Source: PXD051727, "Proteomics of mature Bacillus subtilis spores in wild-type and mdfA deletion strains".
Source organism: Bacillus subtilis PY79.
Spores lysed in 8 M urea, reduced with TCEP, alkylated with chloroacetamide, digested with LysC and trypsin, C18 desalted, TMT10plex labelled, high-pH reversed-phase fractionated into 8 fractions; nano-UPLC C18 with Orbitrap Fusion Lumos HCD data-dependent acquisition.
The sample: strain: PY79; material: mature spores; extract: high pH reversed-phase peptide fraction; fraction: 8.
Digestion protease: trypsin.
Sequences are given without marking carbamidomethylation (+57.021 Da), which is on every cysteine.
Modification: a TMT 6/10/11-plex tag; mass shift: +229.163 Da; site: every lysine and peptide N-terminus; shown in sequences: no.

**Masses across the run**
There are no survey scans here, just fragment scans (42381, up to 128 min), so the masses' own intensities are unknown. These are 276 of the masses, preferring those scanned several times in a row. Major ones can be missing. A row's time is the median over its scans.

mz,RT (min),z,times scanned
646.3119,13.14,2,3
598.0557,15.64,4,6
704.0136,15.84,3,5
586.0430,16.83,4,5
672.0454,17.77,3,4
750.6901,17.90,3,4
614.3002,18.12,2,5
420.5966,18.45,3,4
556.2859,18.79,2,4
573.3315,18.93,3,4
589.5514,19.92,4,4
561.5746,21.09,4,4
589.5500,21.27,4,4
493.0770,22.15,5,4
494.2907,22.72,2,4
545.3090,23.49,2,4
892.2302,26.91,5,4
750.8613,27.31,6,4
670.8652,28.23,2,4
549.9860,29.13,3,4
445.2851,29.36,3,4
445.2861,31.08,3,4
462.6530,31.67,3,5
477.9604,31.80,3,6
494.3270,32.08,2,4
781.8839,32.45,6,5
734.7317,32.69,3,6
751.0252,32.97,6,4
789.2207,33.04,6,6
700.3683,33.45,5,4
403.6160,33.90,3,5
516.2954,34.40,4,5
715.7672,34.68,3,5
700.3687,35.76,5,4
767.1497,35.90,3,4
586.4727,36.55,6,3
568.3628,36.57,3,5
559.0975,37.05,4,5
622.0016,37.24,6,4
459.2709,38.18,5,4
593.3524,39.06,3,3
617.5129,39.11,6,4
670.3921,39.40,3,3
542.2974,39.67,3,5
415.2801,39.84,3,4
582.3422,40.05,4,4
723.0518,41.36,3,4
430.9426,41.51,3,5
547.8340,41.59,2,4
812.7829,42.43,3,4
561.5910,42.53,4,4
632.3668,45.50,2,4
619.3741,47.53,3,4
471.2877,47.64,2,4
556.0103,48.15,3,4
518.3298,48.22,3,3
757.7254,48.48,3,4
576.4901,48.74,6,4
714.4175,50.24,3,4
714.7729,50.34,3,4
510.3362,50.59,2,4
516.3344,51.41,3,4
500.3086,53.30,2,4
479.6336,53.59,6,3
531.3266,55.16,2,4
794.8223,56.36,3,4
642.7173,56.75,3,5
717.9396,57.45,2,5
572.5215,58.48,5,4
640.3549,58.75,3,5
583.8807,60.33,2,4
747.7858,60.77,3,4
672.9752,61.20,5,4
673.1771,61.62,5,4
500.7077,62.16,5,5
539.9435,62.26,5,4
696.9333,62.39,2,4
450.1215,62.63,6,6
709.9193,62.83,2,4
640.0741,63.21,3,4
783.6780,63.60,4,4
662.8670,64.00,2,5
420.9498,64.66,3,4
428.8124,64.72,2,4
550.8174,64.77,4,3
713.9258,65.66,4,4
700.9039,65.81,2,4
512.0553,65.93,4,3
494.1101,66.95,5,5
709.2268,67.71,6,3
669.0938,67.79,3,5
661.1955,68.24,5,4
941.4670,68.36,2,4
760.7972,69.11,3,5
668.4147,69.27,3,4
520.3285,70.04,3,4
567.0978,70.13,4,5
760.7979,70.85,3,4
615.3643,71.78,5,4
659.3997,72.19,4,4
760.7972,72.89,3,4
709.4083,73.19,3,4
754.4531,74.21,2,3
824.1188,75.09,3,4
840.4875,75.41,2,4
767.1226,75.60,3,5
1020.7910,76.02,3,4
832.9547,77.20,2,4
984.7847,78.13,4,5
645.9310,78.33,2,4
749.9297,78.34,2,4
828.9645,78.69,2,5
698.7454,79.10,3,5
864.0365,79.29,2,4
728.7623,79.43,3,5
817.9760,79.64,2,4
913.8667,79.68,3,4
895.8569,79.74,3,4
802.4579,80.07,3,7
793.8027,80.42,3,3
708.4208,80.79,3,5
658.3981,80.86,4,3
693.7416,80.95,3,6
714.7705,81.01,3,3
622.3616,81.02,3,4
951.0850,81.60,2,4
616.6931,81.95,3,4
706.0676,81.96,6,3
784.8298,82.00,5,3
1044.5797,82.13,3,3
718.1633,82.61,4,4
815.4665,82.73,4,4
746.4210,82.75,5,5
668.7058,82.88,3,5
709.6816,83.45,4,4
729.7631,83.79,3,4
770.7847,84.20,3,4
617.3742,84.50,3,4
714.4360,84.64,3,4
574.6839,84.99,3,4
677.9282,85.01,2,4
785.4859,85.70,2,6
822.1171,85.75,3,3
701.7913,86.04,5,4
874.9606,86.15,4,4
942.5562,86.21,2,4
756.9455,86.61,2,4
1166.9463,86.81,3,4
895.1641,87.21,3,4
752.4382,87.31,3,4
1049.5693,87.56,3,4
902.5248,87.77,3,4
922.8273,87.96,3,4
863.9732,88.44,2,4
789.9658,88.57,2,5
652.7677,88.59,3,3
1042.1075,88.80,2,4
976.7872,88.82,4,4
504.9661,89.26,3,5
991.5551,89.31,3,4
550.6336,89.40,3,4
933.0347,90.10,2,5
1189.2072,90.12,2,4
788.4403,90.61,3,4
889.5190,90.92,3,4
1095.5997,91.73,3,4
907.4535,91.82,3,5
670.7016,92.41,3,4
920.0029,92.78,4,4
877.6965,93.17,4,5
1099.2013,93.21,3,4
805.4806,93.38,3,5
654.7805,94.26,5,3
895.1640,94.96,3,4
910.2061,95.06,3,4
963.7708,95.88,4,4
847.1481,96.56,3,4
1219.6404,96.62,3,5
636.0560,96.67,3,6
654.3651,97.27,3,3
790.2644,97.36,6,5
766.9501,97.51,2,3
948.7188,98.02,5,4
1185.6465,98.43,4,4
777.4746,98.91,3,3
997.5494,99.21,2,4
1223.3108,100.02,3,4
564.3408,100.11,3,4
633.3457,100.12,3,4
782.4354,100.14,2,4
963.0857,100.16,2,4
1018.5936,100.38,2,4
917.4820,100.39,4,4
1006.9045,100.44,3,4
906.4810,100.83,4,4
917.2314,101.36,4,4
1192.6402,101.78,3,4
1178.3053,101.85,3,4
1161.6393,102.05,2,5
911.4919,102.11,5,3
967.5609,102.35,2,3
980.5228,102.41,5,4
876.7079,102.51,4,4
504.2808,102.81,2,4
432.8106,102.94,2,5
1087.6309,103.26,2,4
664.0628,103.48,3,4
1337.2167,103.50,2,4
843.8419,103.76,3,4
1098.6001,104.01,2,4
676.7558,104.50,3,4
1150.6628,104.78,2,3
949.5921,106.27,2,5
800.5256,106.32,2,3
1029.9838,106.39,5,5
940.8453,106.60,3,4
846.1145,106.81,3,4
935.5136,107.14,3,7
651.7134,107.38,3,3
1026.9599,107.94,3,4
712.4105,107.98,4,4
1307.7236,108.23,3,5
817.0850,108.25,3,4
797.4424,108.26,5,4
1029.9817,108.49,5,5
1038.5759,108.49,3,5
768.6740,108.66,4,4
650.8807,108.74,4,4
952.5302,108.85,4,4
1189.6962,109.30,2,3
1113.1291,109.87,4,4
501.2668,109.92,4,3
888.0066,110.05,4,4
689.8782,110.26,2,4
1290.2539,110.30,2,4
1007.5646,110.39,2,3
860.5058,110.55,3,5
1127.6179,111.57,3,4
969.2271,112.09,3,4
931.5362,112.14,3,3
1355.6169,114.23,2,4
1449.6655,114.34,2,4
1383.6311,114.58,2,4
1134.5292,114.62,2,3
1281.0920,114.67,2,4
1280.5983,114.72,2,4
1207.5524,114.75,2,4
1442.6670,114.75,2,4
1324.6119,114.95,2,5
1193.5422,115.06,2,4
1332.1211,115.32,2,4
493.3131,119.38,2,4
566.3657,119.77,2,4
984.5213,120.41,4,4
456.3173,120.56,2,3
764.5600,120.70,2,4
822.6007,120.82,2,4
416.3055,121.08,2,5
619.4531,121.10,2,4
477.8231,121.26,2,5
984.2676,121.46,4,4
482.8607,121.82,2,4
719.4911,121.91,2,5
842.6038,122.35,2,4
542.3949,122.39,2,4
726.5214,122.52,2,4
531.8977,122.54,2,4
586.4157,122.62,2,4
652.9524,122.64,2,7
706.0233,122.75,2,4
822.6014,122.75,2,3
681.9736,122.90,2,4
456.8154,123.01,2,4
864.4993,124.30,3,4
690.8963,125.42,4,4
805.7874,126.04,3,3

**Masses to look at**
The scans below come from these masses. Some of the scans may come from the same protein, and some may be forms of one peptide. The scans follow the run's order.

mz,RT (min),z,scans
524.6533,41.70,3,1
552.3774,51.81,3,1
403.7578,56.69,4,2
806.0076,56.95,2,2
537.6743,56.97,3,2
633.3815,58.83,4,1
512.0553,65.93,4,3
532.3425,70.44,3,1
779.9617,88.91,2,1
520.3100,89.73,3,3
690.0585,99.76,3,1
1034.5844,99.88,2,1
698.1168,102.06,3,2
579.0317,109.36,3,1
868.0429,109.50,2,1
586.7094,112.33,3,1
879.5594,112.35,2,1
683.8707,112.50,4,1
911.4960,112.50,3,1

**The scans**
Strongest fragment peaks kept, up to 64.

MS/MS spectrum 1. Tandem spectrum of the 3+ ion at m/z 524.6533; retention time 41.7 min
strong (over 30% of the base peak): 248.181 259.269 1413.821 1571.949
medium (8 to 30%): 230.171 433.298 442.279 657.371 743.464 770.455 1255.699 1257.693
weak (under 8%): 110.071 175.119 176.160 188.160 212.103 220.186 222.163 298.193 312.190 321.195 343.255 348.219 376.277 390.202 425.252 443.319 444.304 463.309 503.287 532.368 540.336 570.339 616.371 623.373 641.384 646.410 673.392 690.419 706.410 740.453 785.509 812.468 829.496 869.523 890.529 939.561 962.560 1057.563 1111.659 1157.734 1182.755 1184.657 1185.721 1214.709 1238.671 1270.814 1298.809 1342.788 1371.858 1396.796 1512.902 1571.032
Proposed sequence: CLIGRPNVGK - fairly high
From: GTPase Der (der, P50743)
Ions assigned:
376.277,y1
433.298,y2
532.368,y3
646.410,y4
743.464,y5
1182.755,y9
390.202,b1
503.287,b2
616.371,b3
673.392,b4
829.496,b5
570.339,b8++
939.561,y7-NH3
812.468,b5-NH3
1571.949,precursor
230.171,whole tag

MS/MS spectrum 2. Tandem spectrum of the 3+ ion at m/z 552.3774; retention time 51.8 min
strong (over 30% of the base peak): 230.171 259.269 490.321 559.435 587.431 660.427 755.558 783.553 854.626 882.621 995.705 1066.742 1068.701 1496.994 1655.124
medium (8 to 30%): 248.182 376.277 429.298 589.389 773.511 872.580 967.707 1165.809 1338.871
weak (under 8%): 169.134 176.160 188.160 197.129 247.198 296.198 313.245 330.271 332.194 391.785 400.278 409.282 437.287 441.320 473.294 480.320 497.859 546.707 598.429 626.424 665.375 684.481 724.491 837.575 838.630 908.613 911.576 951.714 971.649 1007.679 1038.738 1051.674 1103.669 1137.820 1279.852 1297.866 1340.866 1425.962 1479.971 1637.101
Proposed sequence: KPVVLAVNK - high
From: GTPase Der (der, P50743)
Ions assigned:
376.277,y1
490.321,y2
589.389,y3
660.427,y4
773.511,y5
872.580,y6
971.649,y7
1068.701,y8
587.431,b1
684.481,b2
783.553,b3
882.621,b4
995.705,b5
1066.742,b6
1165.809,b7
1279.852,b8
473.294,y2-NH3
1051.674,y8-NH3
559.435,a1
755.558,a3
854.626,a4
967.707,a5
1137.820,a7
546.707,precursor-NH3+++
1655.124,precursor
169.134,internal PV-CO
197.129,internal PV
296.198,internal PVV
409.282,internal PVVL
480.320,internal PVVLA
230.171,whole tag

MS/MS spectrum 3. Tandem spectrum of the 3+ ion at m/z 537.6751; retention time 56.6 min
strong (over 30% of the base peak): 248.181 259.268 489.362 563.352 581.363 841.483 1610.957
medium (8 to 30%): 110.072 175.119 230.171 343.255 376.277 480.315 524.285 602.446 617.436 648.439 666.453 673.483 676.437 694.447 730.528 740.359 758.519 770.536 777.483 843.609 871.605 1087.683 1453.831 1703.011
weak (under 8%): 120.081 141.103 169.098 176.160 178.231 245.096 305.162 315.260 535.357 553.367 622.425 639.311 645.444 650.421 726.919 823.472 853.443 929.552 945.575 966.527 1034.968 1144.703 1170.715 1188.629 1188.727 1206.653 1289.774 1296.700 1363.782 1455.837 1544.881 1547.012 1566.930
Proposed sequence: IHTLM[+15.9949]PAIIK - high
From: GTPase Der (der, P50743)
Ions assigned:
376.277,y1
489.362,y2
602.446,y3
673.483,y4
770.536,y5
343.255,b1
480.315,b2
581.363,b3
694.447,b4
841.483,b5
563.352,b3-H2O
676.437,b4-H2O
777.483,b5-CH4SO
823.472,b5-H2O
945.575,b7-CH4SO
315.260,a1
553.367,a3
666.453,a4
110.072,Imm-H
230.171,whole tag

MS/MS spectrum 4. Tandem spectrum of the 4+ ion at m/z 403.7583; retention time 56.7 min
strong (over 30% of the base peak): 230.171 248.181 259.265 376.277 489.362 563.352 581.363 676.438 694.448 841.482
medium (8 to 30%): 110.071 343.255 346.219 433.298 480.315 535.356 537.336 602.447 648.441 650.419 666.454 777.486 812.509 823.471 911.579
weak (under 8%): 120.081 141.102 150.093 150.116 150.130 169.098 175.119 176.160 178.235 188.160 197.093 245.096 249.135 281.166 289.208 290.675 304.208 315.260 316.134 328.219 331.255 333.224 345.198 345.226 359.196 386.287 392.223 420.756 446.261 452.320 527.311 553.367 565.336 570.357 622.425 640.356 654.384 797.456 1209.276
Proposed sequence: IHTLM[+15.9949]PAIIK selected as M+1 - high
From: GTPase Der (der, P50743)
Ions assigned:
376.277,y1
489.362,y2
602.447,y3
343.255,b1
480.315,b2
581.363,b3
694.448,b4
841.482,b5
563.352,b3-H2O
676.438,b4-H2O
777.486,b5-CH4SO
823.471,b5-H2O
315.260,a1
452.320,a2
553.367,a3
666.454,a4
141.102,internal PA-CO
169.098,internal PA
245.096,internal M[+15.9949]P
316.134,internal M[+15.9949]PA
110.071,Imm-H
230.171,whole tag

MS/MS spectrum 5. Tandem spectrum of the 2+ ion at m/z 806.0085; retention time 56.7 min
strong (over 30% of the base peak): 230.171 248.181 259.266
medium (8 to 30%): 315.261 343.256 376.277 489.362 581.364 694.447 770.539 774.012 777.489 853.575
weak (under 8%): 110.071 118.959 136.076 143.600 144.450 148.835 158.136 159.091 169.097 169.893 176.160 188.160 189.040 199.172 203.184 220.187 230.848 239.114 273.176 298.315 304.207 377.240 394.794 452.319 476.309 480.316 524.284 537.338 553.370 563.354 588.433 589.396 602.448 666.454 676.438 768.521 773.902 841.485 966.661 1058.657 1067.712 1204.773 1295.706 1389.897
The same neutral mass as scan 3, in a different charge state and at about the same time. Recurring here: that scan's b2, b3, b4, b5, y1, y2, y3 and y5.
Proposed sequence: IHTLM[+15.9949]PAIIK - high
From: GTPase Der (der, P50743)
Ions assigned:
376.277,y1
489.362,y2
602.448,y3
770.539,y5
343.256,b1
480.316,b2
581.364,b3
694.447,b4
841.485,b5
853.575,y6-CH4SO
966.661,y7-CH4SO
1067.712,y8-CH4SO
1204.773,y9-CH4SO
563.354,b3-H2O
676.438,b4-H2O
777.489,b5-CH4SO
1058.657,b8-CH4SO
315.261,a1
452.319,a2
553.370,a3
666.454,a4
774.012,precursor-CH4SO++
110.071,Imm-H
230.171,whole tag

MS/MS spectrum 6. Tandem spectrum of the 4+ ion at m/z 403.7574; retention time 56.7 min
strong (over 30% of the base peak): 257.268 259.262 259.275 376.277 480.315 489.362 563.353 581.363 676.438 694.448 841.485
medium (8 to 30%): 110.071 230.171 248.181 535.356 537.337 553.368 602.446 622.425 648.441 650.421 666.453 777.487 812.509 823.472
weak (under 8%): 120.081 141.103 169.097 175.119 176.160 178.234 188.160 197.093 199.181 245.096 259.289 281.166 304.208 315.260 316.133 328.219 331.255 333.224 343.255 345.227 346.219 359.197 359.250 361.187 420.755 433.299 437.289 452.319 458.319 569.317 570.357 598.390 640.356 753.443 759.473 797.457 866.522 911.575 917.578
Proposed sequence: IHTLM[+15.9949]PAIIK selected as M+1 - high
From: GTPase Der (der, P50743)
Ions assigned:
376.277,y1
489.362,y2
602.446,y3
917.578,y6
343.255,b1
480.315,b2
581.363,b3
694.448,b4
841.485,b5
359.250,y1-NH3
563.353,b3-H2O
676.438,b4-H2O
777.487,b5-CH4SO
823.472,b5-H2O
315.260,a1
452.319,a2
553.368,a3
666.453,a4
141.103,internal PA-CO
169.097,internal PA
245.096,internal M[+15.9949]P
316.133,internal M[+15.9949]PA
110.071,Imm-H
230.171,whole tag

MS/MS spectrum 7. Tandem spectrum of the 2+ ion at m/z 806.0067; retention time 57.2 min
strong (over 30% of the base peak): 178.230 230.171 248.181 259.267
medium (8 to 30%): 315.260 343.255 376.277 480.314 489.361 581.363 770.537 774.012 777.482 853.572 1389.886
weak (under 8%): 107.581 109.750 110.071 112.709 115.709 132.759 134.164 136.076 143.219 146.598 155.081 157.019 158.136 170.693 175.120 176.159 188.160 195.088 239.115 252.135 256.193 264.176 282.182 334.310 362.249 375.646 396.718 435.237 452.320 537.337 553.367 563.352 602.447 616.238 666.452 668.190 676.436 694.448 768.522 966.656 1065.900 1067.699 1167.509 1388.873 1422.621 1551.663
Same precursor as scan 5. Recurring here: scan 5's b1, b2, b3, b4, y1, y2, y3 and y5.
Proposed sequence: IHTLM[+15.9949]PAIIK - high
From: GTPase Der (der, P50743)
Ions assigned:
376.277,y1
489.361,y2
602.447,y3
770.537,y5
343.255,b1
480.314,b2
581.363,b3
694.448,b4
853.572,y6-CH4SO
966.656,y7-CH4SO
1067.699,y8-CH4SO
563.352,b3-H2O
676.436,b4-H2O
777.482,b5-CH4SO
315.260,a1
452.320,a2
553.367,a3
666.452,a4
774.012,precursor-CH4SO++
282.182,internal PAI
110.071,Imm-H
230.171,whole tag

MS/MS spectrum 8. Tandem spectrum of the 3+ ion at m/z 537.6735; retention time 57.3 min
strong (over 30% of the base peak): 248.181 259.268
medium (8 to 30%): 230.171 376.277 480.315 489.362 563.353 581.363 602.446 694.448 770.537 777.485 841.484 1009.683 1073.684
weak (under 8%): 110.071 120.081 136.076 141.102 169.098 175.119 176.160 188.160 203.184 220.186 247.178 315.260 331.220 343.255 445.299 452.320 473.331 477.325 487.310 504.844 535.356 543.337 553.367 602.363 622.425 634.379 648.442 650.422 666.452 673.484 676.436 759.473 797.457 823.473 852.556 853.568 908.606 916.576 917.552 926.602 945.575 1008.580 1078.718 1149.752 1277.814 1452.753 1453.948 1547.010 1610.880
The same neutral mass as scan 7, at another charge and at about the same time. Shared peaks include scan 7's b1, b2, b3, b4, y1, y2, y3 and y5.
Proposed sequence: IHTLM[+15.9949]PAIIK - high
From: GTPase Der (der, P50743)
Ions assigned:
376.277,y1
489.362,y2
602.446,y3
673.484,y4
770.537,y5
343.255,b1
480.315,b2
581.363,b3
694.448,b4
841.484,b5
563.353,b3-H2O
676.436,b4-H2O
777.485,b5-CH4SO
823.473,b5-H2O
945.575,b7-CH4SO
315.260,a1
452.320,a2
553.367,a3
666.452,a4
110.071,Imm-H
230.171,whole tag

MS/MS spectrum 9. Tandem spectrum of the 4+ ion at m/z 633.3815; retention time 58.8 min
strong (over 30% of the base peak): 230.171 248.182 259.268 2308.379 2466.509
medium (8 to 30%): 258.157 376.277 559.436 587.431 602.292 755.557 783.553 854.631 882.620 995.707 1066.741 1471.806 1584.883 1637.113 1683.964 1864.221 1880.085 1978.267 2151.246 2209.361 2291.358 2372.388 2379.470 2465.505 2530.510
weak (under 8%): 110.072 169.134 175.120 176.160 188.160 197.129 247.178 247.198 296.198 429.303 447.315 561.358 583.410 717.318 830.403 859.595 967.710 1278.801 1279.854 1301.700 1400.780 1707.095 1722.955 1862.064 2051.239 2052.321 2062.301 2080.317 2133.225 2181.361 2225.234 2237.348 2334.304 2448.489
Against scan 2, this peptide measures about 875.39 Da heavier. Shared peaks include scan 2's b1, b3, b4, b5, b6 and b8.
Proposed sequence: KPVVLAVNKLDNTEM[+15.9949]R - high
From: GTPase Der (der, P50743)
Ions assigned:
175.120,y1
587.431,b1
783.553,b3
882.620,b4
995.707,b5
1066.741,b6
583.410,b7++
1279.854,b8
1637.113,b9
2080.317,b13
2209.361,b14
258.157,y2-CH4SO
602.292,y5-CH4SO
717.318,y6-CH4SO
830.403,y7-CH4SO
1301.700,y9-CH4SO
1400.780,y10-CH4SO
1471.806,y11-CH4SO
1683.964,y13-CH4SO
1880.085,y15-CH4SO
2062.301,b13-H2O
559.436,a1
755.557,a3
854.631,a4
967.710,a5
2052.321,a13
2181.361,a14
2530.510,precursor
296.198,internal PVV
230.171,whole tag

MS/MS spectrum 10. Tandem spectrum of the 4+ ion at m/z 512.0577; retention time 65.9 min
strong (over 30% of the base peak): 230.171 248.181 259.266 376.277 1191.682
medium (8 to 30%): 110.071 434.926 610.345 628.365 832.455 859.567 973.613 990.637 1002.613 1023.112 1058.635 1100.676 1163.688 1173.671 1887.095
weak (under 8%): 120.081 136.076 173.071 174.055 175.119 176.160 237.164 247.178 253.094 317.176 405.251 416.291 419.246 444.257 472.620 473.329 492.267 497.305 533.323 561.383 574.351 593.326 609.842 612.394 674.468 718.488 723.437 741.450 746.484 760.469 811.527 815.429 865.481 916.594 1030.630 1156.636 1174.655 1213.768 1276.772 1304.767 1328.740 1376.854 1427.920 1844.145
Proposed sequence: RFSPDIPNLKPFR - low
From: Uncharacterized protein YybS (yybS, P37485), if the peptide is right
Ions assigned:
175.119,y1
419.246,y3
1100.676,y7
1213.768,y8
832.455,b5
1156.636,b8
815.429,b5-NH3
1023.112,precursor++
120.081,Imm-F
230.171,whole tag

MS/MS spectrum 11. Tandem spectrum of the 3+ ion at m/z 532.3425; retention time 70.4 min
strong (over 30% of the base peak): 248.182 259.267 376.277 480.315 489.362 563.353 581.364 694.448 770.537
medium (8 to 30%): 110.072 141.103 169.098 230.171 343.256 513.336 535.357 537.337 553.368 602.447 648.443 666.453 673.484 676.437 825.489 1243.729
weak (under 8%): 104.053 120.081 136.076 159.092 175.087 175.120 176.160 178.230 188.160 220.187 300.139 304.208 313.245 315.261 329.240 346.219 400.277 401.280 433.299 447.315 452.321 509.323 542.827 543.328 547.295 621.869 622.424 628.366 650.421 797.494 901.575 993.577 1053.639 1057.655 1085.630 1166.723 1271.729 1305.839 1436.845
Against scan 8, the neutral mass is about 15.99 Da lighter. Shared peaks include scan 8's b2, b3, b4, y1, y2, y3, y4 and y5. Moved by the same mass: that scan's b5 to 825.489.
Proposed sequence: IHTLMPAIIK - high
From: GTPase Der (der, P50743)
Ions assigned:
376.277,y1
489.362,y2
602.447,y3
673.484,y4
770.537,y5
901.575,y6
343.256,b1
480.315,b2
581.364,b3
694.448,b4
825.489,b5
993.577,b7
563.353,b3-H2O
676.437,b4-H2O
315.261,a1
452.321,a2
553.368,a3
666.453,a4
797.494,a5
141.103,internal PA-CO
169.098,internal PA
300.139,internal MPA
104.053,Imm-M
110.072,Imm-H
230.171,whole tag

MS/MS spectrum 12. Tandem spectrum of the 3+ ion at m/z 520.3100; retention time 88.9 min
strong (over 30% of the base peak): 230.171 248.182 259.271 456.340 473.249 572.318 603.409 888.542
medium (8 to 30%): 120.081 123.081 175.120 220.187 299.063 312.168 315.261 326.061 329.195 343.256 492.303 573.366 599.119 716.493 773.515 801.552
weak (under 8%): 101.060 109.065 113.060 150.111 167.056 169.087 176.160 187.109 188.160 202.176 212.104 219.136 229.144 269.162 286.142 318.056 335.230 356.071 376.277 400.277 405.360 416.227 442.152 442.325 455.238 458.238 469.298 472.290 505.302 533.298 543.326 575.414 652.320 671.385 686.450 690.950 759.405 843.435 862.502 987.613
Proposed sequence: ILFIGDVVGSPGR - high
From: 2',3'-cyclic-nucleotide 2'-phosphodiesterase (ymdB, O31775)
Ions assigned:
175.120,y1
329.195,y3
416.227,y4
473.249,y5
572.318,y6
671.385,y7
843.435,y9
343.256,b1
456.340,b2
603.409,b3
716.493,b4
773.515,b5
888.542,b6
987.613,b7
312.168,y3-NH3
455.238,y5-H2O
315.261,a1
575.414,a3
286.142,internal IGD
120.081,Imm-F
230.171,whole tag

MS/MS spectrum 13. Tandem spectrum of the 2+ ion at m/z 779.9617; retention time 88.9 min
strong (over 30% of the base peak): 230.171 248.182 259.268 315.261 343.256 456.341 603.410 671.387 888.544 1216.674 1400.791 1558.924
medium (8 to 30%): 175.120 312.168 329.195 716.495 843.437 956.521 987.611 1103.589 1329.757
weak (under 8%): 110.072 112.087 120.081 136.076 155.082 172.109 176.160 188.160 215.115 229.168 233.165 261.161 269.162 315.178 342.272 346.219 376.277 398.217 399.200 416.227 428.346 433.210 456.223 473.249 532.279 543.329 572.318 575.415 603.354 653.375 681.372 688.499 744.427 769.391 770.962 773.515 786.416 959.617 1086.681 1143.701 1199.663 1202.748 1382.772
Same neutral mass as scan 12, in a different charge state and at about the same time. The peaks in common include scan 12's b7, y1, y3, y4, y5, y6, y7 and y9.
Proposed sequence: ILFIGDVVGSPGR - high
From: 2',3'-cyclic-nucleotide 2'-phosphodiesterase (ymdB, O31775)
Ions assigned:
175.120,y1
329.195,y3
416.227,y4
473.249,y5
572.318,y6
671.387,y7
786.416,y8
843.437,y9
956.521,y10
1103.589,y11
1216.674,y12
343.256,b1
456.341,b2
603.410,b3
716.495,b4
773.515,b5
888.544,b6
987.611,b7
1086.681,b8
1143.701,b9
215.115,y2-NH3
312.168,y3-NH3
398.217,y4-H2O
399.200,y4-NH3
456.223,y5-NH3
653.375,y7-H2O
769.391,y8-NH3
315.261,a1
428.346,a2
575.415,a3
688.499,a4
959.617,a7
770.962,precursor-H2O++
1558.924,precursor
155.082,internal PG
233.165,internal LF-CO
261.161,internal LF
433.210,internal FIGD
112.087,Imm-R-NH3
120.081,Imm-F
230.171,whole tag

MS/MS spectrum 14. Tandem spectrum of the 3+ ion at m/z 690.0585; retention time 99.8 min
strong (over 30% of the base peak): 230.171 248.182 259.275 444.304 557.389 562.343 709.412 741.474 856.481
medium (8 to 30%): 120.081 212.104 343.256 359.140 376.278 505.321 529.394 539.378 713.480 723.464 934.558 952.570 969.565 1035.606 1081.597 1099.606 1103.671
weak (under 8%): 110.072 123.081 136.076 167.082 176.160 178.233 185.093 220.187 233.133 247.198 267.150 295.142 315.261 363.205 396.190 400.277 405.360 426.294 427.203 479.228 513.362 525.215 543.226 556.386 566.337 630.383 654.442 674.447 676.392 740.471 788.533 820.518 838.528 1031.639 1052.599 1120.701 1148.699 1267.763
Proposed sequence: LTIPSPNM[+15.9949]LFFGEK - high
From: Uncharacterized protein YxjH (yxjH, P42319)
Ions assigned:
376.278,y1
505.321,y2
562.343,y3
709.412,y4
856.481,y5
969.565,y6
343.256,b1
444.304,b2
557.389,b3
654.442,b4
741.474,b5
838.528,b6
952.570,b7
1099.606,b8
1052.599,y7-CH4SO
426.294,b2-H2O
539.378,b3-H2O
723.464,b5-H2O
820.518,b6-H2O
934.558,b7-H2O
1035.606,b8-CH4SO
1081.597,b8-H2O
1148.699,b9-CH4SO
315.261,a1
529.394,a3
713.480,a5
167.082,internal PS-H2O
185.093,internal PS
212.104,internal PN
359.140,internal PNM[+15.9949]
396.190,internal PSPN
543.226,internal PSPNM[+15.9949]
120.081,Imm-F
230.171,whole tag

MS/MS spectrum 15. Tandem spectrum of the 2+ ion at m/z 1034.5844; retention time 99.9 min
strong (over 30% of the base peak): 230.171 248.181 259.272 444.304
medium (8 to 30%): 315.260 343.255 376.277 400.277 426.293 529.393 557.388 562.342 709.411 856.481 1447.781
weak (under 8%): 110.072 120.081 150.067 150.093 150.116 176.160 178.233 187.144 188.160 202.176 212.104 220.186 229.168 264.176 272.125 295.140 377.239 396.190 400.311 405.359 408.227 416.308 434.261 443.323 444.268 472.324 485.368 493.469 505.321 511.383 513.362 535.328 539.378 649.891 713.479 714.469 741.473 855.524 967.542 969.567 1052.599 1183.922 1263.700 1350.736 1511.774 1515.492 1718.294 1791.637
The same neutral mass as scan 14, at another charge and at about the same time. The peaks in common include that scan's b3, b5, y1, y2, y3, y4, y5 and y6.
Proposed sequence: LTIPSPNM[+15.9949]LFFGEK - high
From: Uncharacterized protein YxjH (yxjH, P42319)
Ions assigned:
376.277,y1
505.321,y2
562.342,y3
709.411,y4
856.481,y5
969.567,y6
1511.774,y11
343.255,b1
444.304,b2
557.388,b3
741.473,b5
1052.599,y7-CH4SO
1263.700,y9-CH4SO
1350.736,y10-CH4SO
1447.781,y11-CH4SO
426.293,b2-H2O
539.378,b3-H2O
315.260,a1
416.308,a2
529.393,a3
713.479,a5
396.190,internal PSPN
408.227,internal LFF
120.081,Imm-F
230.171,whole tag

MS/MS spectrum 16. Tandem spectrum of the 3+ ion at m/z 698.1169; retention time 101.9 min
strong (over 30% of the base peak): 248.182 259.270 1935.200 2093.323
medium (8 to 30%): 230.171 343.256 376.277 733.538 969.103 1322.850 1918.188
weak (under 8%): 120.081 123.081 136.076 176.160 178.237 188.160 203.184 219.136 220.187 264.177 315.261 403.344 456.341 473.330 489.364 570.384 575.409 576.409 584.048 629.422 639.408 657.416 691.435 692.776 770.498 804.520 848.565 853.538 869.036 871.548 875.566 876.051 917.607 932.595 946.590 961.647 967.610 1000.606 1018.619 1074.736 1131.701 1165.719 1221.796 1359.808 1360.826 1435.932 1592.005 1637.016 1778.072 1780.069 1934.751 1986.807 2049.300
Proposed sequence: LINSITFLIDKK - high
From: Putative lipoprotein YvcA (yvcA, O06965)
Ions assigned:
376.277,y1
733.538,y2
848.565,y3
961.647,y4
1074.736,y5
1221.796,y6
1322.850,y7
1435.932,y8
1637.016,y10
343.256,b1
456.341,b2
570.384,b3
657.416,b4
770.498,b5
871.548,b6
1018.619,b7
1131.701,b8
1359.808,b10
639.408,b4-H2O
853.538,b6-H2O
1000.606,b7-H2O
315.261,a1
629.422,a4
120.081,Imm-F
230.171,whole tag

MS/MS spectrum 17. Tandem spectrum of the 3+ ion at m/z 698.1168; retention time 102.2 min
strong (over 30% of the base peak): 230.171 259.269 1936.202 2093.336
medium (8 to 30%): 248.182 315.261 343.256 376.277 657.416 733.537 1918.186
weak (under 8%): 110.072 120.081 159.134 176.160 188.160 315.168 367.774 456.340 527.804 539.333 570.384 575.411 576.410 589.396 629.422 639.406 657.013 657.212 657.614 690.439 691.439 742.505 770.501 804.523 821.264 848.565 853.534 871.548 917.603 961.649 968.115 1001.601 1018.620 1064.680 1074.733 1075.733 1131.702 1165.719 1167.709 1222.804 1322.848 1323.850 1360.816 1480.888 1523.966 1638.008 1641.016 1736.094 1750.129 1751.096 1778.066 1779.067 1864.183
The same precursor as scan 16 and at about the same time. Recurring here: scan 16's b7, b8, y1, y2, y3, y4, y5 and y7.
Proposed sequence: LINSITFLIDKK - high
From: Putative lipoprotein YvcA (yvcA, O06965)
Ions assigned:
376.277,y1
733.537,y2
848.565,y3
961.649,y4
1074.733,y5
1322.848,y7
343.256,b1
456.340,b2
570.384,b3
657.416,b4
770.501,b5
871.548,b6
1018.620,b7
1131.702,b8
639.406,b4-H2O
853.534,b6-H2O
315.261,a1
629.422,a4
742.505,a5
315.168,internal INS
120.081,Imm-F
230.171,whole tag
1075.733,y5 13C

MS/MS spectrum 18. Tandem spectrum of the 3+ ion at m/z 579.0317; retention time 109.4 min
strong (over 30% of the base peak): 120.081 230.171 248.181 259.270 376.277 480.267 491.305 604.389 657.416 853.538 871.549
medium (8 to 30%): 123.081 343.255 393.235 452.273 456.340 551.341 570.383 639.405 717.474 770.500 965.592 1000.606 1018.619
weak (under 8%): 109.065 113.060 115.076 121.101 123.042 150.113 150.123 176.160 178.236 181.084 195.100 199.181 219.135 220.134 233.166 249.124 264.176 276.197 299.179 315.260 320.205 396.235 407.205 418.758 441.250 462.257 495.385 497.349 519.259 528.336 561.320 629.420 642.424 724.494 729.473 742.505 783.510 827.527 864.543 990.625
Compared with scan 17, the neutral mass is about 357.26 Da lighter. The peaks in common include scan 17's b1, b2, b3, b4, b5, b6, b7 and y1. Moved by the same mass: that scan's y3 to 491.305 (y2 here), y4 to 604.389 (y3 here), y5 to 717.474 (y4 here), y7 to 965.592 (y6 here).
Proposed sequence: LINSITFLIDK - high
From: Putative lipoprotein YvcA (yvcA, O06965)
Ions assigned:
376.277,y1
491.305,y2
604.389,y3
717.474,y4
864.543,y5
965.592,y6
343.255,b1
456.340,b2
570.383,b3
657.416,b4
770.500,b5
871.549,b6
1018.619,b7
639.405,b4-H2O
853.538,b6-H2O
1000.606,b7-H2O
315.260,a1
629.420,a4
742.505,a5
990.625,a7
249.124,internal TF
120.081,Imm-F
230.171,whole tag

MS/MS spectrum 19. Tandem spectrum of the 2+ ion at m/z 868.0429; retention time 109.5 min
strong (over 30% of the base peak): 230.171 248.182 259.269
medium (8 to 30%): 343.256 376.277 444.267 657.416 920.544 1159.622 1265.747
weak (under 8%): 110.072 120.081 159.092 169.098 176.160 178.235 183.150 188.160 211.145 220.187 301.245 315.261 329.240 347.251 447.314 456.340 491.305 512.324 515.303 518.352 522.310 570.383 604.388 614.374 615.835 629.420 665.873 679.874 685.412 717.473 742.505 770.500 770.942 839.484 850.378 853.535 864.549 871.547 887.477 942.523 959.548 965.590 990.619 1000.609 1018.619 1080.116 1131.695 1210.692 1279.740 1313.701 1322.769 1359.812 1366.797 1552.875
The same neutral mass as scan 18, at another charge and at about the same time. The peaks in common include scan 18's b6, b7, y1, y2, y3, y4, y5 and y6.
Proposed sequence: LINSITFLIDK - high
From: Putative lipoprotein YvcA (yvcA, O06965)
Ions assigned:
376.277,y1
491.305,y2
604.388,y3
717.473,y4
864.549,y5
965.590,y6
1279.740,y9
343.256,b1
456.340,b2
570.383,b3
657.416,b4
770.500,b5
871.547,b6
1018.619,b7
1131.695,b8
1359.812,b10
853.535,b6-H2O
1000.609,b7-H2O
315.261,a1
629.420,a4
742.505,a5
990.619,a7
120.081,Imm-F
230.171,whole tag

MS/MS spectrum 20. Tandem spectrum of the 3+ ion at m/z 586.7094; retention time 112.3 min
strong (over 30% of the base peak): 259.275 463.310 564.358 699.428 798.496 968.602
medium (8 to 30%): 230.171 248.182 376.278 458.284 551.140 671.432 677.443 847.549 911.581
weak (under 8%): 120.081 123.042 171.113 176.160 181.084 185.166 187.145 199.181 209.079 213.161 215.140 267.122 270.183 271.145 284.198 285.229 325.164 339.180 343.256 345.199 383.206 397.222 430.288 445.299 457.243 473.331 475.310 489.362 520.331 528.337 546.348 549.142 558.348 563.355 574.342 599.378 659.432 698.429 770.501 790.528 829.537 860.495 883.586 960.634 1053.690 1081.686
Proposed sequence: DLQIVLGLITSK - high
From: Uncharacterized protein YxjH (yxjH, P42319)
Ions assigned:
376.278,y1
463.310,y2
564.358,y3
677.443,y4
790.528,y5
847.549,y6
960.634,y7
345.199,b1
458.284,b2
699.428,b4
798.496,b5
911.581,b6
968.602,b7
1081.686,b8
445.299,y2-H2O
546.348,y3-H2O
659.432,y4-H2O
829.537,y6-H2O
430.288,a2
558.348,a3
671.432,a4
770.501,a5
883.586,a6
1053.690,a8
171.113,internal LG
185.166,internal IV-CO
187.145,internal IT-CO
213.161,internal IV
215.140,internal IT
270.183,internal VLG
284.198,internal LGL
230.171,whole tag

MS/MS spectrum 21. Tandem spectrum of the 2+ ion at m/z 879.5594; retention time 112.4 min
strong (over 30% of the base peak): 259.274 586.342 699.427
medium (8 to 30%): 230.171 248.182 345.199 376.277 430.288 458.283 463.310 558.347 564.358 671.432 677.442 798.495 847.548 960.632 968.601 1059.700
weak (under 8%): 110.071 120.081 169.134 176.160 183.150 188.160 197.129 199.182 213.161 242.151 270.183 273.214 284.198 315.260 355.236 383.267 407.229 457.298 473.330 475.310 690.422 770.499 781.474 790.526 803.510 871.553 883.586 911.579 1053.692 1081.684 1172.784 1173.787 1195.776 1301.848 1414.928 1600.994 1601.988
Same neutral mass as scan 20, at another charge and at about the same time. Recurring here: scan 20's b8, y1, y2, y3, y4, y5, y6 and y7.
Proposed sequence: DLQIVLGLITSK - high
From: Uncharacterized protein YxjH (yxjH, P42319)
Ions assigned:
376.277,y1
463.310,y2
564.358,y3
677.442,y4
790.526,y5
847.548,y6
960.632,y7
1059.700,y8
1172.784,y9
345.199,b1
458.283,b2
586.342,b3
699.427,b4
798.495,b5
911.579,b6
968.601,b7
1081.684,b8
781.474,b5-NH3
430.288,a2
558.347,a3
671.432,a4
770.499,a5
883.586,a6
1053.692,a8
213.161,internal IV
242.151,internal LQ
270.183,internal VLG
284.198,internal LGL
355.236,internal LQI
383.267,internal IVLG
230.171,whole tag

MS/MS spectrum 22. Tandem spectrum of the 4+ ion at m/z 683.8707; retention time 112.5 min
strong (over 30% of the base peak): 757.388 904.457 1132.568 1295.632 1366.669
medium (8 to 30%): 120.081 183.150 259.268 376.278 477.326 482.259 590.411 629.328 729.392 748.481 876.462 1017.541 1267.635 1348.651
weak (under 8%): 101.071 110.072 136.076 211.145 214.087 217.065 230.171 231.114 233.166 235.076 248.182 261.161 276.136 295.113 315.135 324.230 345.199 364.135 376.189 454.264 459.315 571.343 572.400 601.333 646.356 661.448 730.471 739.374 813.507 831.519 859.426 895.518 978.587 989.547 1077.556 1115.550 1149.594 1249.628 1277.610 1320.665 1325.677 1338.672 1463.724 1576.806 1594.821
Proposed sequence: DHFQFLDYAPILFM[+15.9949]SALTK selected as M+1 - high
From: GTPase Der (der, P50743)
Ions assigned:
376.278,y1
477.326,y2
590.411,y3
661.448,y4
748.481,y5
895.518,y6
345.199,b1
482.259,b2
629.328,b3
757.388,b4
904.457,b5
1017.541,b6
1132.568,b7
1295.632,b8
1366.669,b9
1463.724,b10
1576.806,b11
459.315,y2-H2O
572.400,y3-H2O
730.471,y5-H2O
831.519,y6-CH4SO
978.587,y7-CH4SO
739.374,b4-H2O
1115.550,b7-NH3
1348.651,b9-H2O
454.264,a2
601.333,a3
729.392,a4
876.462,a5
989.547,a6
1267.635,a8
1338.672,a9
183.150,internal PI-CO
211.145,internal PI
217.065,internal M[+15.9949]S-H2O
233.166,internal FL-CO
235.076,internal M[+15.9949]S
261.161,internal FL
276.136,internal FQ
295.113,internal FM[+15.9949]
324.230,internal PIL
376.189,internal FLD
101.071,Imm-Q
110.072,Imm-H
120.081,Imm-F
136.076,Imm-Y
230.171,whole tag

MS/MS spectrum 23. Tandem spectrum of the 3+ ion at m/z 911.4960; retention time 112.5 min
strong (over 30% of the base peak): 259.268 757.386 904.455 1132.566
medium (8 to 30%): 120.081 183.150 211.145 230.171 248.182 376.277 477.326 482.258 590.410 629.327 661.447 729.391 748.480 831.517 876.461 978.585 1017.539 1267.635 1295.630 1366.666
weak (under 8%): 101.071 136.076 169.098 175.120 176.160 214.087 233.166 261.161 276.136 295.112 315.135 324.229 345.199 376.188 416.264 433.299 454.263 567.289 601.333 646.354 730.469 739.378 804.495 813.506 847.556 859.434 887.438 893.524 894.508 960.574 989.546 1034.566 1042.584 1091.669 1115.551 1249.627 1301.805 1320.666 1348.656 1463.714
Proposed sequence: DHFQFLDYAPILFM[+15.9949]SALTK selected as M+1 - high
From: GTPase Der (der, P50743)
Ions assigned:
376.277,y1
477.326,y2
590.410,y3
661.447,y4
748.480,y5
1042.584,y7
345.199,b1
482.258,b2
629.327,b3
757.386,b4
904.455,b5
1017.539,b6
1132.566,b7
1295.630,b8
1366.666,b9
1463.714,b10
730.469,y5-H2O
831.517,y6-CH4SO
978.585,y7-CH4SO
1091.669,y8-CH4SO
1301.805,y10-CH4SO
739.378,b4-H2O
1115.551,b7-NH3
1348.656,b9-H2O
454.263,a2
601.333,a3
729.391,a4
876.461,a5
989.546,a6
1267.635,a8
169.098,internal AP
183.150,internal PI-CO
211.145,internal PI
233.166,internal FL-CO
261.161,internal FL
276.136,internal FQ
295.112,internal FM[+15.9949]
324.229,internal PIL
376.188,internal FLD
101.071,Imm-Q
120.081,Imm-F
136.076,Imm-Y
230.171,whole tag

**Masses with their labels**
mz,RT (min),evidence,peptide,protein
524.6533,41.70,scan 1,CLIGRPNVGK,der
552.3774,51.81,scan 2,KPVVLAVNK,der
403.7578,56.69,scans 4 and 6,IHTLM[+15.9949]PAIIK selected as M+1,der
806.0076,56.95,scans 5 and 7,IHTLM[+15.9949]PAIIK,der
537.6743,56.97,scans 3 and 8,IHTLM[+15.9949]PAIIK,der
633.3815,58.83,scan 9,KPVVLAVNKLDNTEM[+15.9949]R,der
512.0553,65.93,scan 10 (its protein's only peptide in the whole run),RFSPDIPNLKPFR (uncertain),"yybS, if the peptide is right (rests on one peptide)"
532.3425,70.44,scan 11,IHTLMPAIIK,der
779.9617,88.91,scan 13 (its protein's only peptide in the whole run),ILFIGDVVGSPGR,ymdB (rests on one peptide)
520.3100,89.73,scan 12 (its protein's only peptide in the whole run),ILFIGDVVGSPGR,ymdB (rests on one peptide)
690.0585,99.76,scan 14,LTIPSPNM[+15.9949]LFFGEK,yxjH
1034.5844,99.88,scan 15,LTIPSPNM[+15.9949]LFFGEK,yxjH
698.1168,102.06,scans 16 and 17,LINSITFLIDKK,yvcA
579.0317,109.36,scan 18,LINSITFLIDK,yvcA
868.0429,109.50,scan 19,LINSITFLIDK,yvcA
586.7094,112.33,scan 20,DLQIVLGLITSK,yxjH
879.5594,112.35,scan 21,DLQIVLGLITSK,yxjH
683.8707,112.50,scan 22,DHFQFLDYAPILFM[+15.9949]SALTK selected as M+1,der
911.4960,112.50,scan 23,DHFQFLDYAPILFM[+15.9949]SALTK selected as M+1,der

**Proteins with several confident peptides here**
- Scans 1, 2, 3, 4, 5, 6, 7, 8, 9, 11, 22 and 23: 5 peptides of GTPase Der (der, P50743). These scans cover residues 112-127, 179-188, 315-333 and 336-345 of its 436 residues.
- Scans 14, 15, 20 and 21: 2 peptides of Uncharacterized protein YxjH (yxjH, P42319). These scans cover residues 147-160 and 302-313 of its 377 residues.
- Scans 16, 17, 18 and 19: 2 peptides of Putative lipoprotein YvcA (yvcA, O06965). These scans cover residues 228-239 of its 241 residues.